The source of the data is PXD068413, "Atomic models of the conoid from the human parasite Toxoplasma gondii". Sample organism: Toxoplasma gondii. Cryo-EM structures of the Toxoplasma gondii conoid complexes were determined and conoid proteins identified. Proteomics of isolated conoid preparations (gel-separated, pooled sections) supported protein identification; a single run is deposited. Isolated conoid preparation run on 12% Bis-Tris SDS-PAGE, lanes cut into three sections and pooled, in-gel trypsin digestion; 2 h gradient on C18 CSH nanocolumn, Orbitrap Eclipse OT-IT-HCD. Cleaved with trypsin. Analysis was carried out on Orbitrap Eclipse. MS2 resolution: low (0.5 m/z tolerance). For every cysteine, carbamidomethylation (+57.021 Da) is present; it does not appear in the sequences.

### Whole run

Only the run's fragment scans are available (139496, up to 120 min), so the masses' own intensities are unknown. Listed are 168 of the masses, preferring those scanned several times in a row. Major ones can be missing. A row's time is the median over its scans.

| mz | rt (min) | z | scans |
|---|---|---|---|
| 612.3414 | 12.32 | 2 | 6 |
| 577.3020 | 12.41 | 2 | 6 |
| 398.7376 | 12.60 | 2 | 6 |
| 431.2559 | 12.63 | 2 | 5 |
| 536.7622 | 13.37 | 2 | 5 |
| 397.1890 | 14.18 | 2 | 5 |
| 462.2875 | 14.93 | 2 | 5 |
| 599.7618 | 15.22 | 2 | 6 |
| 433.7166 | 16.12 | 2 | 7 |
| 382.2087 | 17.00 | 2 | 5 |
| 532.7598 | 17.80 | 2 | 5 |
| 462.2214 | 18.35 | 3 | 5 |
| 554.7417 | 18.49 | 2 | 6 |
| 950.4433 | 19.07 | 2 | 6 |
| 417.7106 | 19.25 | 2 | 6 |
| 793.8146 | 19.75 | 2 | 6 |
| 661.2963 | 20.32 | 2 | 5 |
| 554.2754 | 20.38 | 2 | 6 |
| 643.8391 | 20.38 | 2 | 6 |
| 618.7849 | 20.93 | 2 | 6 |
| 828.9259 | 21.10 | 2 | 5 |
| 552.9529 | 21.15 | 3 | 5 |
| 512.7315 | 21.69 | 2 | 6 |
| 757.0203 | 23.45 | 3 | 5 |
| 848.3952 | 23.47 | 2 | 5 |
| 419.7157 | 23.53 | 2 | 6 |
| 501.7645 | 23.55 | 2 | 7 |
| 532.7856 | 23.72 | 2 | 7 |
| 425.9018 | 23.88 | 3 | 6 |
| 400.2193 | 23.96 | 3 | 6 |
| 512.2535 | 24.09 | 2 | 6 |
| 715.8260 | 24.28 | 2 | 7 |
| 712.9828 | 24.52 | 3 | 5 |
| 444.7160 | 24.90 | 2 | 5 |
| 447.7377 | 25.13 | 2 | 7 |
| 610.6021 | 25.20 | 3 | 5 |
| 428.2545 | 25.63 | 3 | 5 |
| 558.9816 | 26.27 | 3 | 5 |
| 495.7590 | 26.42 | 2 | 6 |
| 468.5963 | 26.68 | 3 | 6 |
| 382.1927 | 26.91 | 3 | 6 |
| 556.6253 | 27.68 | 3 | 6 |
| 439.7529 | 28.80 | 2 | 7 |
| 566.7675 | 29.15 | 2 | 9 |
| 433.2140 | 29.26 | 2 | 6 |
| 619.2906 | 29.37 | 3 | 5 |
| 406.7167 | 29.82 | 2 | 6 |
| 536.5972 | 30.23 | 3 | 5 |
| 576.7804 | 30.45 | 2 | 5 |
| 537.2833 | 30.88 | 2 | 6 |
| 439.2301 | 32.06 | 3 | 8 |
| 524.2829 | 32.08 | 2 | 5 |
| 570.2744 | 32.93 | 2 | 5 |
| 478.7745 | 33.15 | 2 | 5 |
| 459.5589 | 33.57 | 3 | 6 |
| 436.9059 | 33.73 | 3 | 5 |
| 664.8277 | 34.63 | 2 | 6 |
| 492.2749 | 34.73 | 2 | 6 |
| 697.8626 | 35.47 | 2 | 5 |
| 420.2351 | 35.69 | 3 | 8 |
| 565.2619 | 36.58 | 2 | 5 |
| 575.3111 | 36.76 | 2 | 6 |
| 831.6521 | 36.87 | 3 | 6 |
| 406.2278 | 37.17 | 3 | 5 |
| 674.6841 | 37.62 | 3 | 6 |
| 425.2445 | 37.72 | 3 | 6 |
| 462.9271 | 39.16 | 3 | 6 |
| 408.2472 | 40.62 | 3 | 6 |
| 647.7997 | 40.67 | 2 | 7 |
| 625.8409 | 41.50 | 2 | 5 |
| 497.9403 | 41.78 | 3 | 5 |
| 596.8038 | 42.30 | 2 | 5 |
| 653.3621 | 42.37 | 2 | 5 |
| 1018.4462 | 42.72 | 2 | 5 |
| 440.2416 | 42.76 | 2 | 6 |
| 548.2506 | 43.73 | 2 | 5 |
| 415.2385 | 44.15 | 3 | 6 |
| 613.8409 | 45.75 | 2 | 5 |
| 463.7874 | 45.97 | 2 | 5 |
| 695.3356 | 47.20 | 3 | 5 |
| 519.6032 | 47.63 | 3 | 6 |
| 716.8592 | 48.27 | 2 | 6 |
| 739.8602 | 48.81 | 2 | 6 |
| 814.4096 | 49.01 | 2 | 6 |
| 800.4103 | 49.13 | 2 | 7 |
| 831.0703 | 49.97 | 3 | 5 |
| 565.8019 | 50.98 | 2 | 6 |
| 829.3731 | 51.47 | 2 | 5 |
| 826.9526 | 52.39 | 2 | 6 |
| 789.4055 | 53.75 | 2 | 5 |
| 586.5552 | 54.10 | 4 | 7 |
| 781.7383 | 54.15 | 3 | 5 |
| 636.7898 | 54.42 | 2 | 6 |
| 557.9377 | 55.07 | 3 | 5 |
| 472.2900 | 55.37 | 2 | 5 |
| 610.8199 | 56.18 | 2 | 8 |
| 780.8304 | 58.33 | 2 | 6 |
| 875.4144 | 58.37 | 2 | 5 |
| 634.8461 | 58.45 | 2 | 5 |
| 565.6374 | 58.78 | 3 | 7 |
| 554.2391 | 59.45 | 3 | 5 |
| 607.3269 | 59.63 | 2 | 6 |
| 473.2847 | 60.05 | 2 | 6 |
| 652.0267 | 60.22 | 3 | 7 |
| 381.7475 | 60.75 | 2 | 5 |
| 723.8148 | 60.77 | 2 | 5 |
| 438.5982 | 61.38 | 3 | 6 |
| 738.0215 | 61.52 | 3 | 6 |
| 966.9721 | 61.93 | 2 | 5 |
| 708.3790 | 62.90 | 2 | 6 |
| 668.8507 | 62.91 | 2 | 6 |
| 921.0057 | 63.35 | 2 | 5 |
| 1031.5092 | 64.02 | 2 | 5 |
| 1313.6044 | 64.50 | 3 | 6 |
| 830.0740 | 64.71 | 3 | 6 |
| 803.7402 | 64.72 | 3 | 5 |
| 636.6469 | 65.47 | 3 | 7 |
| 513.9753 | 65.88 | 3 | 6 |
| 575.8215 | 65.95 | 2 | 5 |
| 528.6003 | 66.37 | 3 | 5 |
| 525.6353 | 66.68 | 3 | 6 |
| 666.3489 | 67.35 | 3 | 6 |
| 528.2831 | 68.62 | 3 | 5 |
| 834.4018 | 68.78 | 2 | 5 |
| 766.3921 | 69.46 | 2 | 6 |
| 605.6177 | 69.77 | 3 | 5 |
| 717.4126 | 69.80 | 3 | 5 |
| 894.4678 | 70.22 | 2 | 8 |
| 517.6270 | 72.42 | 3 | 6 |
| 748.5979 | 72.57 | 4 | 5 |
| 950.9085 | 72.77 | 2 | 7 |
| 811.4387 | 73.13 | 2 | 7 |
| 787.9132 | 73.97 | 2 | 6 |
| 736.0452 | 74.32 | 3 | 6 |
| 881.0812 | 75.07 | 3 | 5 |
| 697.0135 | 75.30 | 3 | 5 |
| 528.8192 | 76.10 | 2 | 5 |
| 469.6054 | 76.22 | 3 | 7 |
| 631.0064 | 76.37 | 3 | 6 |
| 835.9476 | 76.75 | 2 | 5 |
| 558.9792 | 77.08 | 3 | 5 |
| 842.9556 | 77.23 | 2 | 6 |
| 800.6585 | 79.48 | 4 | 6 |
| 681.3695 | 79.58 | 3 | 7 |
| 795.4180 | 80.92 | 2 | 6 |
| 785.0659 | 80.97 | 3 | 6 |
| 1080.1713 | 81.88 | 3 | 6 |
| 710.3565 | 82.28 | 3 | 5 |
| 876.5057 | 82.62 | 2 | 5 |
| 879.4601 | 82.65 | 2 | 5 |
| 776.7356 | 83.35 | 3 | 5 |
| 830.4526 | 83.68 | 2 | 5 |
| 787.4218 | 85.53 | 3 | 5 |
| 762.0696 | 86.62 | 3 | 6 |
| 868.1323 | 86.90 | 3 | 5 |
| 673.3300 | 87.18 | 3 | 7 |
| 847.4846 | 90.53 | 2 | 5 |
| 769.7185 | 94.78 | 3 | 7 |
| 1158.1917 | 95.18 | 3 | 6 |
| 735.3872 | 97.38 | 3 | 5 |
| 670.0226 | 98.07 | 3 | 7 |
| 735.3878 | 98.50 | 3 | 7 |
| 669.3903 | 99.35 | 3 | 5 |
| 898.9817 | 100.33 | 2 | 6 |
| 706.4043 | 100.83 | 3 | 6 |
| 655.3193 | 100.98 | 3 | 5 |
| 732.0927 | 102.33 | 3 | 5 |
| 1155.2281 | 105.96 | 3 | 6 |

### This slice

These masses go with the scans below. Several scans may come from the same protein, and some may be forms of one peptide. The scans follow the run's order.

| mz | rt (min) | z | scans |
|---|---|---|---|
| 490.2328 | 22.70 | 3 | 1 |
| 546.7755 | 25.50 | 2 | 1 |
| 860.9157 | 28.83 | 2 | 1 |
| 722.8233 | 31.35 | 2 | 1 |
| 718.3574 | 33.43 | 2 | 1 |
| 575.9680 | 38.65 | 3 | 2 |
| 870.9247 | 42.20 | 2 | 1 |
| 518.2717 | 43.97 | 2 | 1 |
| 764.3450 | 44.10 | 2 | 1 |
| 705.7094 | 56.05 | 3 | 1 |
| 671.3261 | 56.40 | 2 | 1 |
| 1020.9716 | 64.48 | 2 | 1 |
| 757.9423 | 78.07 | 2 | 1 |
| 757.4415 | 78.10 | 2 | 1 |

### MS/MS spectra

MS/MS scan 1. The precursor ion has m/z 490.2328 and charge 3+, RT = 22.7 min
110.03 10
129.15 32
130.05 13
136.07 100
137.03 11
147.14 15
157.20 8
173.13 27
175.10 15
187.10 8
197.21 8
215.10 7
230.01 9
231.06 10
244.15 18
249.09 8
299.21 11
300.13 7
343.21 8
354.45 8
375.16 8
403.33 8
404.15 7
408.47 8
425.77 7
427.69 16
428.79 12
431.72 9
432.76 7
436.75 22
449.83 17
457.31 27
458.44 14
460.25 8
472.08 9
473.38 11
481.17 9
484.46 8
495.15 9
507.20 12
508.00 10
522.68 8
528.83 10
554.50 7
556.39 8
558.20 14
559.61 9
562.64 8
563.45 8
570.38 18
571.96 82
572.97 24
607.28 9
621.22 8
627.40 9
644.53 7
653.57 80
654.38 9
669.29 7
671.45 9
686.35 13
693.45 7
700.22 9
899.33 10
Candidate: YYEDRGDLPNAR (secure)
From: XPA binding protein 2 family protein (TGME49_305240, A0A125YX83)
Assigned peaks:
* 136.07 = Imm-Y
* 571.96 = y10(2+)
* 653.57 = y11(2+)
* 457.31 = y4
* 570.38 = y5
* 449.83 = y8(2+)
* 175.10 = y1
* 507.20 = y9(2+) or b8(2+)
* 299.21 = a2
* 899.33 = b7
* 343.21 = y6(2+) or y3-NH3
* 484.46 = precursor-H2O(3+)
* 157.20 = y1-H2O
* 644.53 = y11-H2O(2+)

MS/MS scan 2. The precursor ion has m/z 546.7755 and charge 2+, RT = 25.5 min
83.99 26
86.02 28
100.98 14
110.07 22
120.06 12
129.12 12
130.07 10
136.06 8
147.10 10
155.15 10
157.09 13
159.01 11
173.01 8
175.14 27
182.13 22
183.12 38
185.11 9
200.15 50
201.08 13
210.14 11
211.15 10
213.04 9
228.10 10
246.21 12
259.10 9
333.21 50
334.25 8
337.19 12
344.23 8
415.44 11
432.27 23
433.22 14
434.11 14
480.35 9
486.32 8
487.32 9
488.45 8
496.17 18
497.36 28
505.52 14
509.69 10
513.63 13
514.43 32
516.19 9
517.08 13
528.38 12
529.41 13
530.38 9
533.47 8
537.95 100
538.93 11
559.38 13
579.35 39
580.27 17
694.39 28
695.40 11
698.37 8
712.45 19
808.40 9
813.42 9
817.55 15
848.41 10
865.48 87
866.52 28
Candidate: QVGNDFVSAR (secure)
From: XPA binding protein 2 family protein (TGME49_305240, A0A125YX83)
Assigned peaks:
* 537.95 = precursor-H2O(2+)
* 865.48 = y8
* 200.15 = a2
* 333.21 = y3
* 579.35 = y5
* 514.43 = b5
* 694.39 = y6
* 866.52 = y8 iso1
* 175.14 = y1
* 432.27 = y4
* 496.17 = b5-H2O
* 580.27 = y5 iso1
* 157.09 = y1-H2O
* 246.21 = y2
* 120.06 = Imm-F
* 695.40 = y6 iso1
* 210.14 = b2-H2O
* 848.41 = y8-NH3
* 228.10 = b2
* 808.40 = y7

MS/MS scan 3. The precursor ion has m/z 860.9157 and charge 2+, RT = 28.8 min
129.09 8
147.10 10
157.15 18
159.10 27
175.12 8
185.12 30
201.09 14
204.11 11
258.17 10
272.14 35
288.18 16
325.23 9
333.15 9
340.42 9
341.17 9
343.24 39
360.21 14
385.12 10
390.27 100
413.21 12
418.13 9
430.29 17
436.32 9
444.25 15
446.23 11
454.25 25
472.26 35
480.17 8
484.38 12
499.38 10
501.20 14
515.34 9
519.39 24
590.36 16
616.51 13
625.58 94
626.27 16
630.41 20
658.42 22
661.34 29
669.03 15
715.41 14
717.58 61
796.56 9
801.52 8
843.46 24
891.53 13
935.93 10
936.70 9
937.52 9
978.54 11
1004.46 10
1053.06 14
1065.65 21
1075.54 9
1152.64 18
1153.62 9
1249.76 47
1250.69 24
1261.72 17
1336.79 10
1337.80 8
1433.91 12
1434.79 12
Candidate: TGEPSPSSSSSSSLSPVK (secure)
From: Lon protease homolog (TGME49_308580, A0A125YZP5)
Assigned peaks:
* 625.58 = y13(2+)
* 717.58 = y7 or y15(2+)
* 1249.76 = y13
* 343.24 = y3
* 472.26 = b5
* 159.10 = b2
* 454.25 = b5-H2O
* 1250.69 = y13 iso1
* 1065.65 = y11
* 630.41 = y6
* 1152.64 = y12
* 430.29 = y4
* 288.18 = b3
* 669.03 = y14(2+)
* 444.25 = a5
* 715.41 = a8
* 891.53 = y9
* 413.21 = y4-NH3
* 1434.79 = y15 iso1
* 1433.91 = y15
* 978.54 = y10
* 446.23 = y9(2+)
* 1336.79 = y14
* 147.10 = y1
* 1004.46 = b11
* 385.12 = b4
* 1153.62 = y12 iso1
* 325.23 = y3-H2O
* 1337.80 = y14 iso1
* 129.09 = y1-H2O

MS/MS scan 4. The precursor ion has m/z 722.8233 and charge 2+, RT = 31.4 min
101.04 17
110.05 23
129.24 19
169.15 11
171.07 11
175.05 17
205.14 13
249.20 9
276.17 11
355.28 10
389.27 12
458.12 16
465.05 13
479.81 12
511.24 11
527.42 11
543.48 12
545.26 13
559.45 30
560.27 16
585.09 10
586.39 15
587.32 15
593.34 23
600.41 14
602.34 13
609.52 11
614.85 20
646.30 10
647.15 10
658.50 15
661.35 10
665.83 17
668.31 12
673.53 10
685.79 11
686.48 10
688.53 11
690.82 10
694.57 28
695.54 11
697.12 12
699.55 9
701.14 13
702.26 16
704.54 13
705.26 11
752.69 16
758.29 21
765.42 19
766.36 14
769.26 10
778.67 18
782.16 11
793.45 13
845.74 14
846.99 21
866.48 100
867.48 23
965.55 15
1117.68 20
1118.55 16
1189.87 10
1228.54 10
Candidate: GFDCVTATSTETR (secure)
From: CDP-diacylglycerol--glycerol-3-phosphate 3-phosphatidyltransferase (TGRH88_060780, A0A1L2DW24)
Assigned peaks:
* 866.48 = y8
* 694.57 = y12(2+) or y6
* 593.34 = y5
* 867.48 = y8 iso1
* 765.42 = y7
* 175.05 = y1
* 965.55 = y9
* 205.14 = b2
* 276.17 = y2

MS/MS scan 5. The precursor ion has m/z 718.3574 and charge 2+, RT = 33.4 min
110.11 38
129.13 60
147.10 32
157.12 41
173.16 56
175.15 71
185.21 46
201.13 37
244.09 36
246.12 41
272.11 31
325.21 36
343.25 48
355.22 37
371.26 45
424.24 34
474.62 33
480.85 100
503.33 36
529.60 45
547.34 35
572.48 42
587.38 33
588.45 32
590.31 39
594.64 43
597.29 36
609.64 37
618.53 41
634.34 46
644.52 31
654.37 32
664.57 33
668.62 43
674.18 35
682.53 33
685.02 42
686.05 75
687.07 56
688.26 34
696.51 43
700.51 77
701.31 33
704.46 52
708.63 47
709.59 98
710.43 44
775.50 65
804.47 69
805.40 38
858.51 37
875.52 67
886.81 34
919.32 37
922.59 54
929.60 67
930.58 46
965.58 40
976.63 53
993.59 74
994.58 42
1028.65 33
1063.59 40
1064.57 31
Candidate: SLTASTAGLSGEDAR (secure)
From: 3'-5' exonuclease domain-containing protein (TGME49_246970, S8ENK1)
Assigned peaks:
* 709.59 = precursor-H2O(2+)
* 175.15 = y1
* 804.47 = y8
* 875.52 = y9
* 173.16 = a2
* 976.63 = y10
* 634.34 = y6
* 246.12 = y2
* 618.53 = y13(2+)
* 1063.59 = y11
* 805.40 = y8 iso1
* 355.22 = b4-H2O
* 201.13 = b2
* 547.34 = y5
* 1064.57 = y11 iso1

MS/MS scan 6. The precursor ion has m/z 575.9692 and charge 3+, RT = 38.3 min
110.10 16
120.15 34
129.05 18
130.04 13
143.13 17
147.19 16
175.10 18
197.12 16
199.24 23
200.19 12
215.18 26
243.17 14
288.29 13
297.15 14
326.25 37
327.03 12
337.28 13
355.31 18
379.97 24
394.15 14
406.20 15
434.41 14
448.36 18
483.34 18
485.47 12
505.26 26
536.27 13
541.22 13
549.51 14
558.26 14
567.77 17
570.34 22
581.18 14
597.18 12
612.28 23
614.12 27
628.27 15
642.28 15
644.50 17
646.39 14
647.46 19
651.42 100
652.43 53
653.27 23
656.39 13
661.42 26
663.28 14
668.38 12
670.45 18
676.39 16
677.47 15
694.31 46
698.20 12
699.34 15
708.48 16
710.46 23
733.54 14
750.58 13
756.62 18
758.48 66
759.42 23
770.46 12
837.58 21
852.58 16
Candidate: ELFQQATASVPAQHAK (secure)
From: XPA binding protein 2 family protein (TGME49_305240, A0A125YX83)
Assigned peaks:
* 651.42 = y6
* 652.43 = y6 iso1
* 326.25 = y6(2+)
* 120.15 = Imm-F
* 215.18 = a2
* 505.26 = y10(2+)
* 570.34 = precursor-H2O(3+)
* 837.58 = y8
* 483.34 = y4
* 355.31 = y3
* 147.19 = y1
* 110.10 = Imm-H
* 243.17 = b2
* 646.39 = b5
* 337.28 = y3-H2O or y10(3+)
* 750.58 = y7

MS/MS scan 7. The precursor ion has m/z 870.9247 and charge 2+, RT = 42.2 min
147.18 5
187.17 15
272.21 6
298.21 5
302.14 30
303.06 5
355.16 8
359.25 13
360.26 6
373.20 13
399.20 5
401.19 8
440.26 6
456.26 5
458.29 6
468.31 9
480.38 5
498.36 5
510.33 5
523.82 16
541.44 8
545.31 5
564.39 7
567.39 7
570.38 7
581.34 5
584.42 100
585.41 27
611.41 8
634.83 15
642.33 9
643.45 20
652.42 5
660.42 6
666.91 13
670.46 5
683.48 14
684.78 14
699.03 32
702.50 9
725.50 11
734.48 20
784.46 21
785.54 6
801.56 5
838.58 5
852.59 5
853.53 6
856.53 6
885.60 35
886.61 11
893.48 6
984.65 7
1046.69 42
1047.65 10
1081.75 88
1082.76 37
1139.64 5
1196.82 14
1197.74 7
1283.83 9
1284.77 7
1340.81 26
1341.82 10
Candidate: GEDVGSDPVTTVPQSPR (secure)
From: Endonuclease/exonuclease/phosphatase family protein (TGME49_249030, A0A125YSS0)
Assigned peaks:
* 584.42 = y5
* 1081.75 = y10
* 1082.76 = y10 iso1
* 885.60 = y8
* 302.14 = b3
* 585.41 = y5 iso1
* 1340.81 = y13
* 784.46 = y7
* 187.17 = b2
* 1196.82 = y11
* 683.48 = y6
* 373.20 = a4
* 359.25 = y3
* 886.61 = y8 iso1
* 1341.82 = y13 iso1
* 642.33 = b7-H2O
* 1283.83 = y12
* 541.44 = y10(2+)
* 401.19 = b4
* 984.65 = y9
* 567.39 = y5-NH3
* 1284.77 = y12 iso1
* 1197.74 = y11 iso1
* 272.21 = y2
* 660.42 = b7
* 440.26 = b5-H2O
* 785.54 = y7 iso1
* 856.53 = b9
* 458.29 = b5
* 838.58 = b9-H2O
* 1139.64 = b12-H2O
* 545.31 = b6

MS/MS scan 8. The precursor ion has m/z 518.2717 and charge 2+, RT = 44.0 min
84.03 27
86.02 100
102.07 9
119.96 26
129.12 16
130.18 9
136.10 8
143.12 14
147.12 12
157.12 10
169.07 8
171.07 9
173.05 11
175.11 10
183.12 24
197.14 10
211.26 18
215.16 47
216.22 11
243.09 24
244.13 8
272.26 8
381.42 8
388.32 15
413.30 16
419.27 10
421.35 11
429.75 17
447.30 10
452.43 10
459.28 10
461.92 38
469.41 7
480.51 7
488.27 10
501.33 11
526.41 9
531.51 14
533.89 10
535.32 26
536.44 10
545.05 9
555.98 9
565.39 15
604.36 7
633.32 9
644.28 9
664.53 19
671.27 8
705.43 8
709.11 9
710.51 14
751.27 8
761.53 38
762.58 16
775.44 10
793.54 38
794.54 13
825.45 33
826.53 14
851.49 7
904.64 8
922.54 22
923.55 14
Candidate: LEEEFGLAK (secure)
From: XPA binding protein 2 family protein (TGME49_305240, A0A125YX83)
Assigned peaks:
* 215.16 = a2
* 793.54 = y7
* 461.92 = y8(2+)
* 119.96 = Imm-F
* 535.32 = y5
* 243.09 = b2
* 922.54 = y8
* 664.53 = y6
* 129.12 = y1-H2O
* 388.32 = y4
* 923.55 = y8 iso1
* 794.54 = y7 iso1
* 147.12 = y1
* 501.33 = b4
* 775.44 = y7-H2O
* 536.44 = y5 iso1
* 705.43 = b6
* 904.64 = y8-H2O

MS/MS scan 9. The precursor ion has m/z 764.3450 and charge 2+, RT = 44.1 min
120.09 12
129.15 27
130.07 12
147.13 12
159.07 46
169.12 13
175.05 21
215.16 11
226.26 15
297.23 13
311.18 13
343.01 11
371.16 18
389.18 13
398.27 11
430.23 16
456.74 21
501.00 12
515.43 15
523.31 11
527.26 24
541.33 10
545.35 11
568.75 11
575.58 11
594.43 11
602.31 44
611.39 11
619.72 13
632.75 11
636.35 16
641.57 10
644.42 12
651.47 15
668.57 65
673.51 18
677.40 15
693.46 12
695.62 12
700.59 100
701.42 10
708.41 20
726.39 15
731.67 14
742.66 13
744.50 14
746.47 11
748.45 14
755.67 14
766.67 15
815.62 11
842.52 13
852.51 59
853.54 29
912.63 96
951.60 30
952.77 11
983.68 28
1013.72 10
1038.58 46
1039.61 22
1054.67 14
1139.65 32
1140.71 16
Candidate: DSWTSVSGNYQGAR (secure)
From: Endonuclease/exonuclease/phosphatase family protein (TGME49_249030, A0A125YSS0)
Assigned peaks:
* 852.51 = y8
* 159.07 = Imm-W
* 1038.58 = y10
* 1139.65 = y11
* 951.60 = y9
* 853.54 = y8 iso1
* 1039.61 = y10 iso1
* 175.05 = a2 or y1
* 708.41 = y6
* 371.16 = b3-H2O
* 1140.71 = y11 iso1
* 748.45 = y7-NH3
* 755.67 = precursor-H2O(2+)
* 389.18 = b3
* 952.77 = y9 iso1
* 594.43 = y5

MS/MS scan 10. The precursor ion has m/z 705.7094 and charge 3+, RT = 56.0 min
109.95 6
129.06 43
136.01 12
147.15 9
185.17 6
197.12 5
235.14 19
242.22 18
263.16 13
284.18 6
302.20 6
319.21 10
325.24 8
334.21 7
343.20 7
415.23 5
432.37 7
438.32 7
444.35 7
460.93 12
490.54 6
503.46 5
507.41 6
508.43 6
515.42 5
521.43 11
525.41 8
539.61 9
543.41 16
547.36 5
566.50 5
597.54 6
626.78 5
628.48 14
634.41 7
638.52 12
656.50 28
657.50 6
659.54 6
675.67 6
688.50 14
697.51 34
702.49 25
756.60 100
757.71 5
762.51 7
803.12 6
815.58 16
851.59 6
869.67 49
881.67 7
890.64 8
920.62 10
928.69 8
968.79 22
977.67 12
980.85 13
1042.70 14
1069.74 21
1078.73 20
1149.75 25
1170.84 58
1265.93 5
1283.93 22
Candidate: AISRPRDADPDSAQAKLFR isolated at M+1 (outside chance)
From: XPA binding protein 2 family protein (TGME49_305240, A0A125YX83), if the peptide is right
Assigned peaks:
* 815.58 = y7-H2O
* 263.16 = b5(2+)
* 460.93 = y8(2+)
* 920.62 = y8
* 525.41 = b5
* 634.41 = y5
* 762.51 = y6
* 507.41 = b5-H2O
* 185.17 = b2

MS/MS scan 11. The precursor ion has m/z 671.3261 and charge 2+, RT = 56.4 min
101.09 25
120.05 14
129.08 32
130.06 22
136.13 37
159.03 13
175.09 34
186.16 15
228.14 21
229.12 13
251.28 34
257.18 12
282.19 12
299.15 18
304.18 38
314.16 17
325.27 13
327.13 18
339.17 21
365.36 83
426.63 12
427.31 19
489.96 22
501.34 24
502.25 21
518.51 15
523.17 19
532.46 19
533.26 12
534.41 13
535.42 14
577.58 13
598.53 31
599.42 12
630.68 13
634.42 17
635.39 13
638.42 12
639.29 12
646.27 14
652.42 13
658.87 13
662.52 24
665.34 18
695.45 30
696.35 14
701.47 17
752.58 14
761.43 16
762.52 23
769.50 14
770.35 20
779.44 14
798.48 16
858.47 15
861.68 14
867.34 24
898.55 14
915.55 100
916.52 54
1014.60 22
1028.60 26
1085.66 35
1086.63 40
Candidate: GAQGLGYYLDER (secure)
From: XPA binding protein 2 family protein (TGME49_305240, A0A125YX83)
Assigned peaks:
* 915.55 = y7
* 916.52 = y7 iso1
* 304.18 = y2
* 136.13 = Imm-Y
* 1085.66 = y9
* 175.09 = y1
* 129.08 = b2
* 598.53 = y10-H2O(2+)
* 695.45 = y5
* 1028.60 = y8
* 101.09 = a2
* 662.52 = precursor-H2O(2+)
* 427.31 = b5
* 532.46 = y4
* 314.16 = b4
* 858.47 = y6
* 696.35 = y5 iso1
* 257.18 = b3

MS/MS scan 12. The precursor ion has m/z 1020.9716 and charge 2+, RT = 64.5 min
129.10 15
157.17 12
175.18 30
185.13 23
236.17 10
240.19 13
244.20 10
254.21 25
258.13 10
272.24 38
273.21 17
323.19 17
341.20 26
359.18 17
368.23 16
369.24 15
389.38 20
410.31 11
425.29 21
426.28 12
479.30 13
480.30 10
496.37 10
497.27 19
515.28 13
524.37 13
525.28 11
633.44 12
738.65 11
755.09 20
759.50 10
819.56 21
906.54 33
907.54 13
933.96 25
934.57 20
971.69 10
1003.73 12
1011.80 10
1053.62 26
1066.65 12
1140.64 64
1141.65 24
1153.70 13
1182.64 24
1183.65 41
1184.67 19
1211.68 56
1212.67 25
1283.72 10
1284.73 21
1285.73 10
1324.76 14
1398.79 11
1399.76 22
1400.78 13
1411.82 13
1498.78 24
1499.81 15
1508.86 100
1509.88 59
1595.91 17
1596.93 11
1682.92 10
Candidate: SSPSSSPSLASFSGEEDLTR (secure)
From: CDP-diacylglycerol--glycerol-3-phosphate 3-phosphatidyltransferase (TGRH88_060780, A0A1L2DW24)
Assigned peaks:
* 1508.86 = y14
* 1140.64 = y10
* 1509.88 = y14 iso1
* 1211.68 = y11
* 272.24 = b3
* 906.54 = y8
* 175.18 = b2 or y1
* 341.20 = b4-H2O
* 1053.62 = y9
* 933.96 = y18(2+)
* 1212.67 = y11 iso1
* 254.21 = b3-H2O
* 1141.65 = y10 iso1
* 819.56 = y7
* 389.38 = y3
* 755.09 = y14(2+)
* 359.18 = b4
* 1595.91 = y15
* 1324.76 = y12
* 907.54 = y8 iso1
* 515.28 = b6-H2O
* 1411.82 = y13
* 633.44 = y5
* 157.17 = b2-H2O
* 1596.93 = y15 iso1
* 244.20 = a3
* 1682.92 = y16

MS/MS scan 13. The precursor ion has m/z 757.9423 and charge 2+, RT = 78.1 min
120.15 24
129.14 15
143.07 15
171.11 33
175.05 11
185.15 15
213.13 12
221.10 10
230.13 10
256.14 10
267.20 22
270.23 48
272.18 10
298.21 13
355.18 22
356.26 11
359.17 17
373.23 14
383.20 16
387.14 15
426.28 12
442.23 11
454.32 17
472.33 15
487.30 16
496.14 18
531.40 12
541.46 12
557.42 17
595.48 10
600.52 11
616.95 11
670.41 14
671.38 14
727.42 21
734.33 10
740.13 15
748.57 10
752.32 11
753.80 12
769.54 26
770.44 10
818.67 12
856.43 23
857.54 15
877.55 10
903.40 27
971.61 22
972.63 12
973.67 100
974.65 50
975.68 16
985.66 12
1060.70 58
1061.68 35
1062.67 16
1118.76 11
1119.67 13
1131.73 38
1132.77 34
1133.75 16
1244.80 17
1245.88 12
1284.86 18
Candidate: AVVLASPYLNLPTR isolated at M+1 (secure)
From: CDP-diacylglycerol--glycerol-3-phosphate 3-phosphatidyltransferase (TGRH88_060780, A0A1L2DW24)
Assigned peaks:
* 973.67 = y8
* 1060.70 = y9
* 974.65 = y8 iso1
* 270.23 = b3
* 1131.73 = y10
* 1061.68 = y9 iso1
* 1132.77 = y10 iso1
* 171.11 = b2
* 355.18 = y3-H2O or a4
* 454.32 = b5
* 1244.80 = y11
* 487.30 = y8(2+)
* 383.20 = b4
* 143.07 = a2
* 373.23 = y3
* 541.46 = b6
* 1245.88 = y11 iso1
* 426.28 = a5
* 175.05 = y1
* 600.52 = y5
* 748.57 = precursor-H2O(2+)

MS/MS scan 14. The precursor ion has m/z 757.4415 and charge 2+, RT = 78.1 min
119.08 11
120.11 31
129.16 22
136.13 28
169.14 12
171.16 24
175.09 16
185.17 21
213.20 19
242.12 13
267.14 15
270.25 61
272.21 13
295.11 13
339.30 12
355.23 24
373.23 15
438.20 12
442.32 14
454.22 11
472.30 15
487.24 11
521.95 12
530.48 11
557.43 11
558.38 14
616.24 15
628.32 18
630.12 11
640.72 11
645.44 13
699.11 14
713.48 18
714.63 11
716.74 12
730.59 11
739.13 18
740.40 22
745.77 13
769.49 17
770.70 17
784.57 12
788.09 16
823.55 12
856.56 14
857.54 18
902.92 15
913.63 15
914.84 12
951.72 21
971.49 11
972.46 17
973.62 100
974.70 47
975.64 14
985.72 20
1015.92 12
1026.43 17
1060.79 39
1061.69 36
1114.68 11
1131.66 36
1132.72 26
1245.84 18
Candidate: AVVLASPYLNLPTR (secure)
From: CDP-diacylglycerol--glycerol-3-phosphate 3-phosphatidyltransferase (TGRH88_060780, A0A1L2DW24)
Assigned peaks:
* 973.62 = y8
* 270.25 = b3
* 974.70 = y8 iso1
* 1060.79 = y9
* 1131.66 = y10
* 136.13 = Imm-Y
* 1132.72 = y10 iso1
* 171.16 = b2
* 355.23 = y3-H2O or a4
* 713.48 = y6
* 175.09 = y1
* 373.23 = y3
* 454.22 = b5
* 1114.68 = y10-NH3

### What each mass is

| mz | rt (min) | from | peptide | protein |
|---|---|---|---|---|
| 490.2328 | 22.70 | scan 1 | YYEDRGDLPNAR | XPA binding protein 2 family protein (A0A125YX83) |
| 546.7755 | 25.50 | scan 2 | QVGNDFVSAR | XPA binding protein 2 family protein (A0A125YX83) |
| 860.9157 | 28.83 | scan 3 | TGEPSPSSSSSSSLSPVK | Lon protease homolog (A0A125YZP5) |
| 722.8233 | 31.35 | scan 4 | GFDCVTATSTETR | CDP-diacylglycerol--glycerol-3-phosphate 3-phosphatidyltransferase (A0A1L2DW24) |
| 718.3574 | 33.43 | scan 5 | SLTASTAGLSGEDAR | 3'-5' exonuclease domain-containing protein (S8ENK1) |
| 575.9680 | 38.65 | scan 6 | ELFQQATASVPAQHAK | XPA binding protein 2 family protein (A0A125YX83) |
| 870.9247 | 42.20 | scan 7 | GEDVGSDPVTTVPQSPR | Endonuclease/exonuclease/phosphatase family protein (A0A125YSS0) |
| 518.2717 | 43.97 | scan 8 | LEEEFGLAK | XPA binding protein 2 family protein (A0A125YX83) |
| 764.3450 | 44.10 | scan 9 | DSWTSVSGNYQGAR | Endonuclease/exonuclease/phosphatase family protein (A0A125YSS0) |
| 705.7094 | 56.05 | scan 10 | AISRPRDADPDSAQAKLFR isolated at M+1 (only a guess) | XPA binding protein 2 family protein (A0A125YX83), if the peptide is right |
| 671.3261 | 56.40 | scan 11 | GAQGLGYYLDER | XPA binding protein 2 family protein (A0A125YX83) |
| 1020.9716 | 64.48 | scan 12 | SSPSSSPSLASFSGEEDLTR | CDP-diacylglycerol--glycerol-3-phosphate 3-phosphatidyltransferase (A0A1L2DW24) |
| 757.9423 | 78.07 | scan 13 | AVVLASPYLNLPTR isolated at M+1 | CDP-diacylglycerol--glycerol-3-phosphate 3-phosphatidyltransferase (A0A1L2DW24) |
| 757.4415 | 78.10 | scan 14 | AVVLASPYLNLPTR | CDP-diacylglycerol--glycerol-3-phosphate 3-phosphatidyltransferase (A0A1L2DW24) |

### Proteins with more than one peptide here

- Scans 1, 2, 6, 8 and 11: 5 peptides of XPA binding protein 2 family protein (TGME49_305240, A0A125YX83). These scans cover residues 453-464, 622-637, 646-654 and 890-911 of its 966 residues. Scan 10 may belong here too.
- Scans 4, 12, 13 and 14: 3 peptides of CDP-diacylglycerol--glycerol-3-phosphate 3-phosphatidyltransferase (TGRH88_060780, A0A1L2DW24). These scans cover residues 237-256, 387-399 and 661-674 of its 826 residues.
- Scans 7 and 9: 2 peptides of Endonuclease/exonuclease/phosphatase family protein (TGME49_249030, A0A125YSS0). These scans cover residues 48-64 and 250-263 of its 541 residues.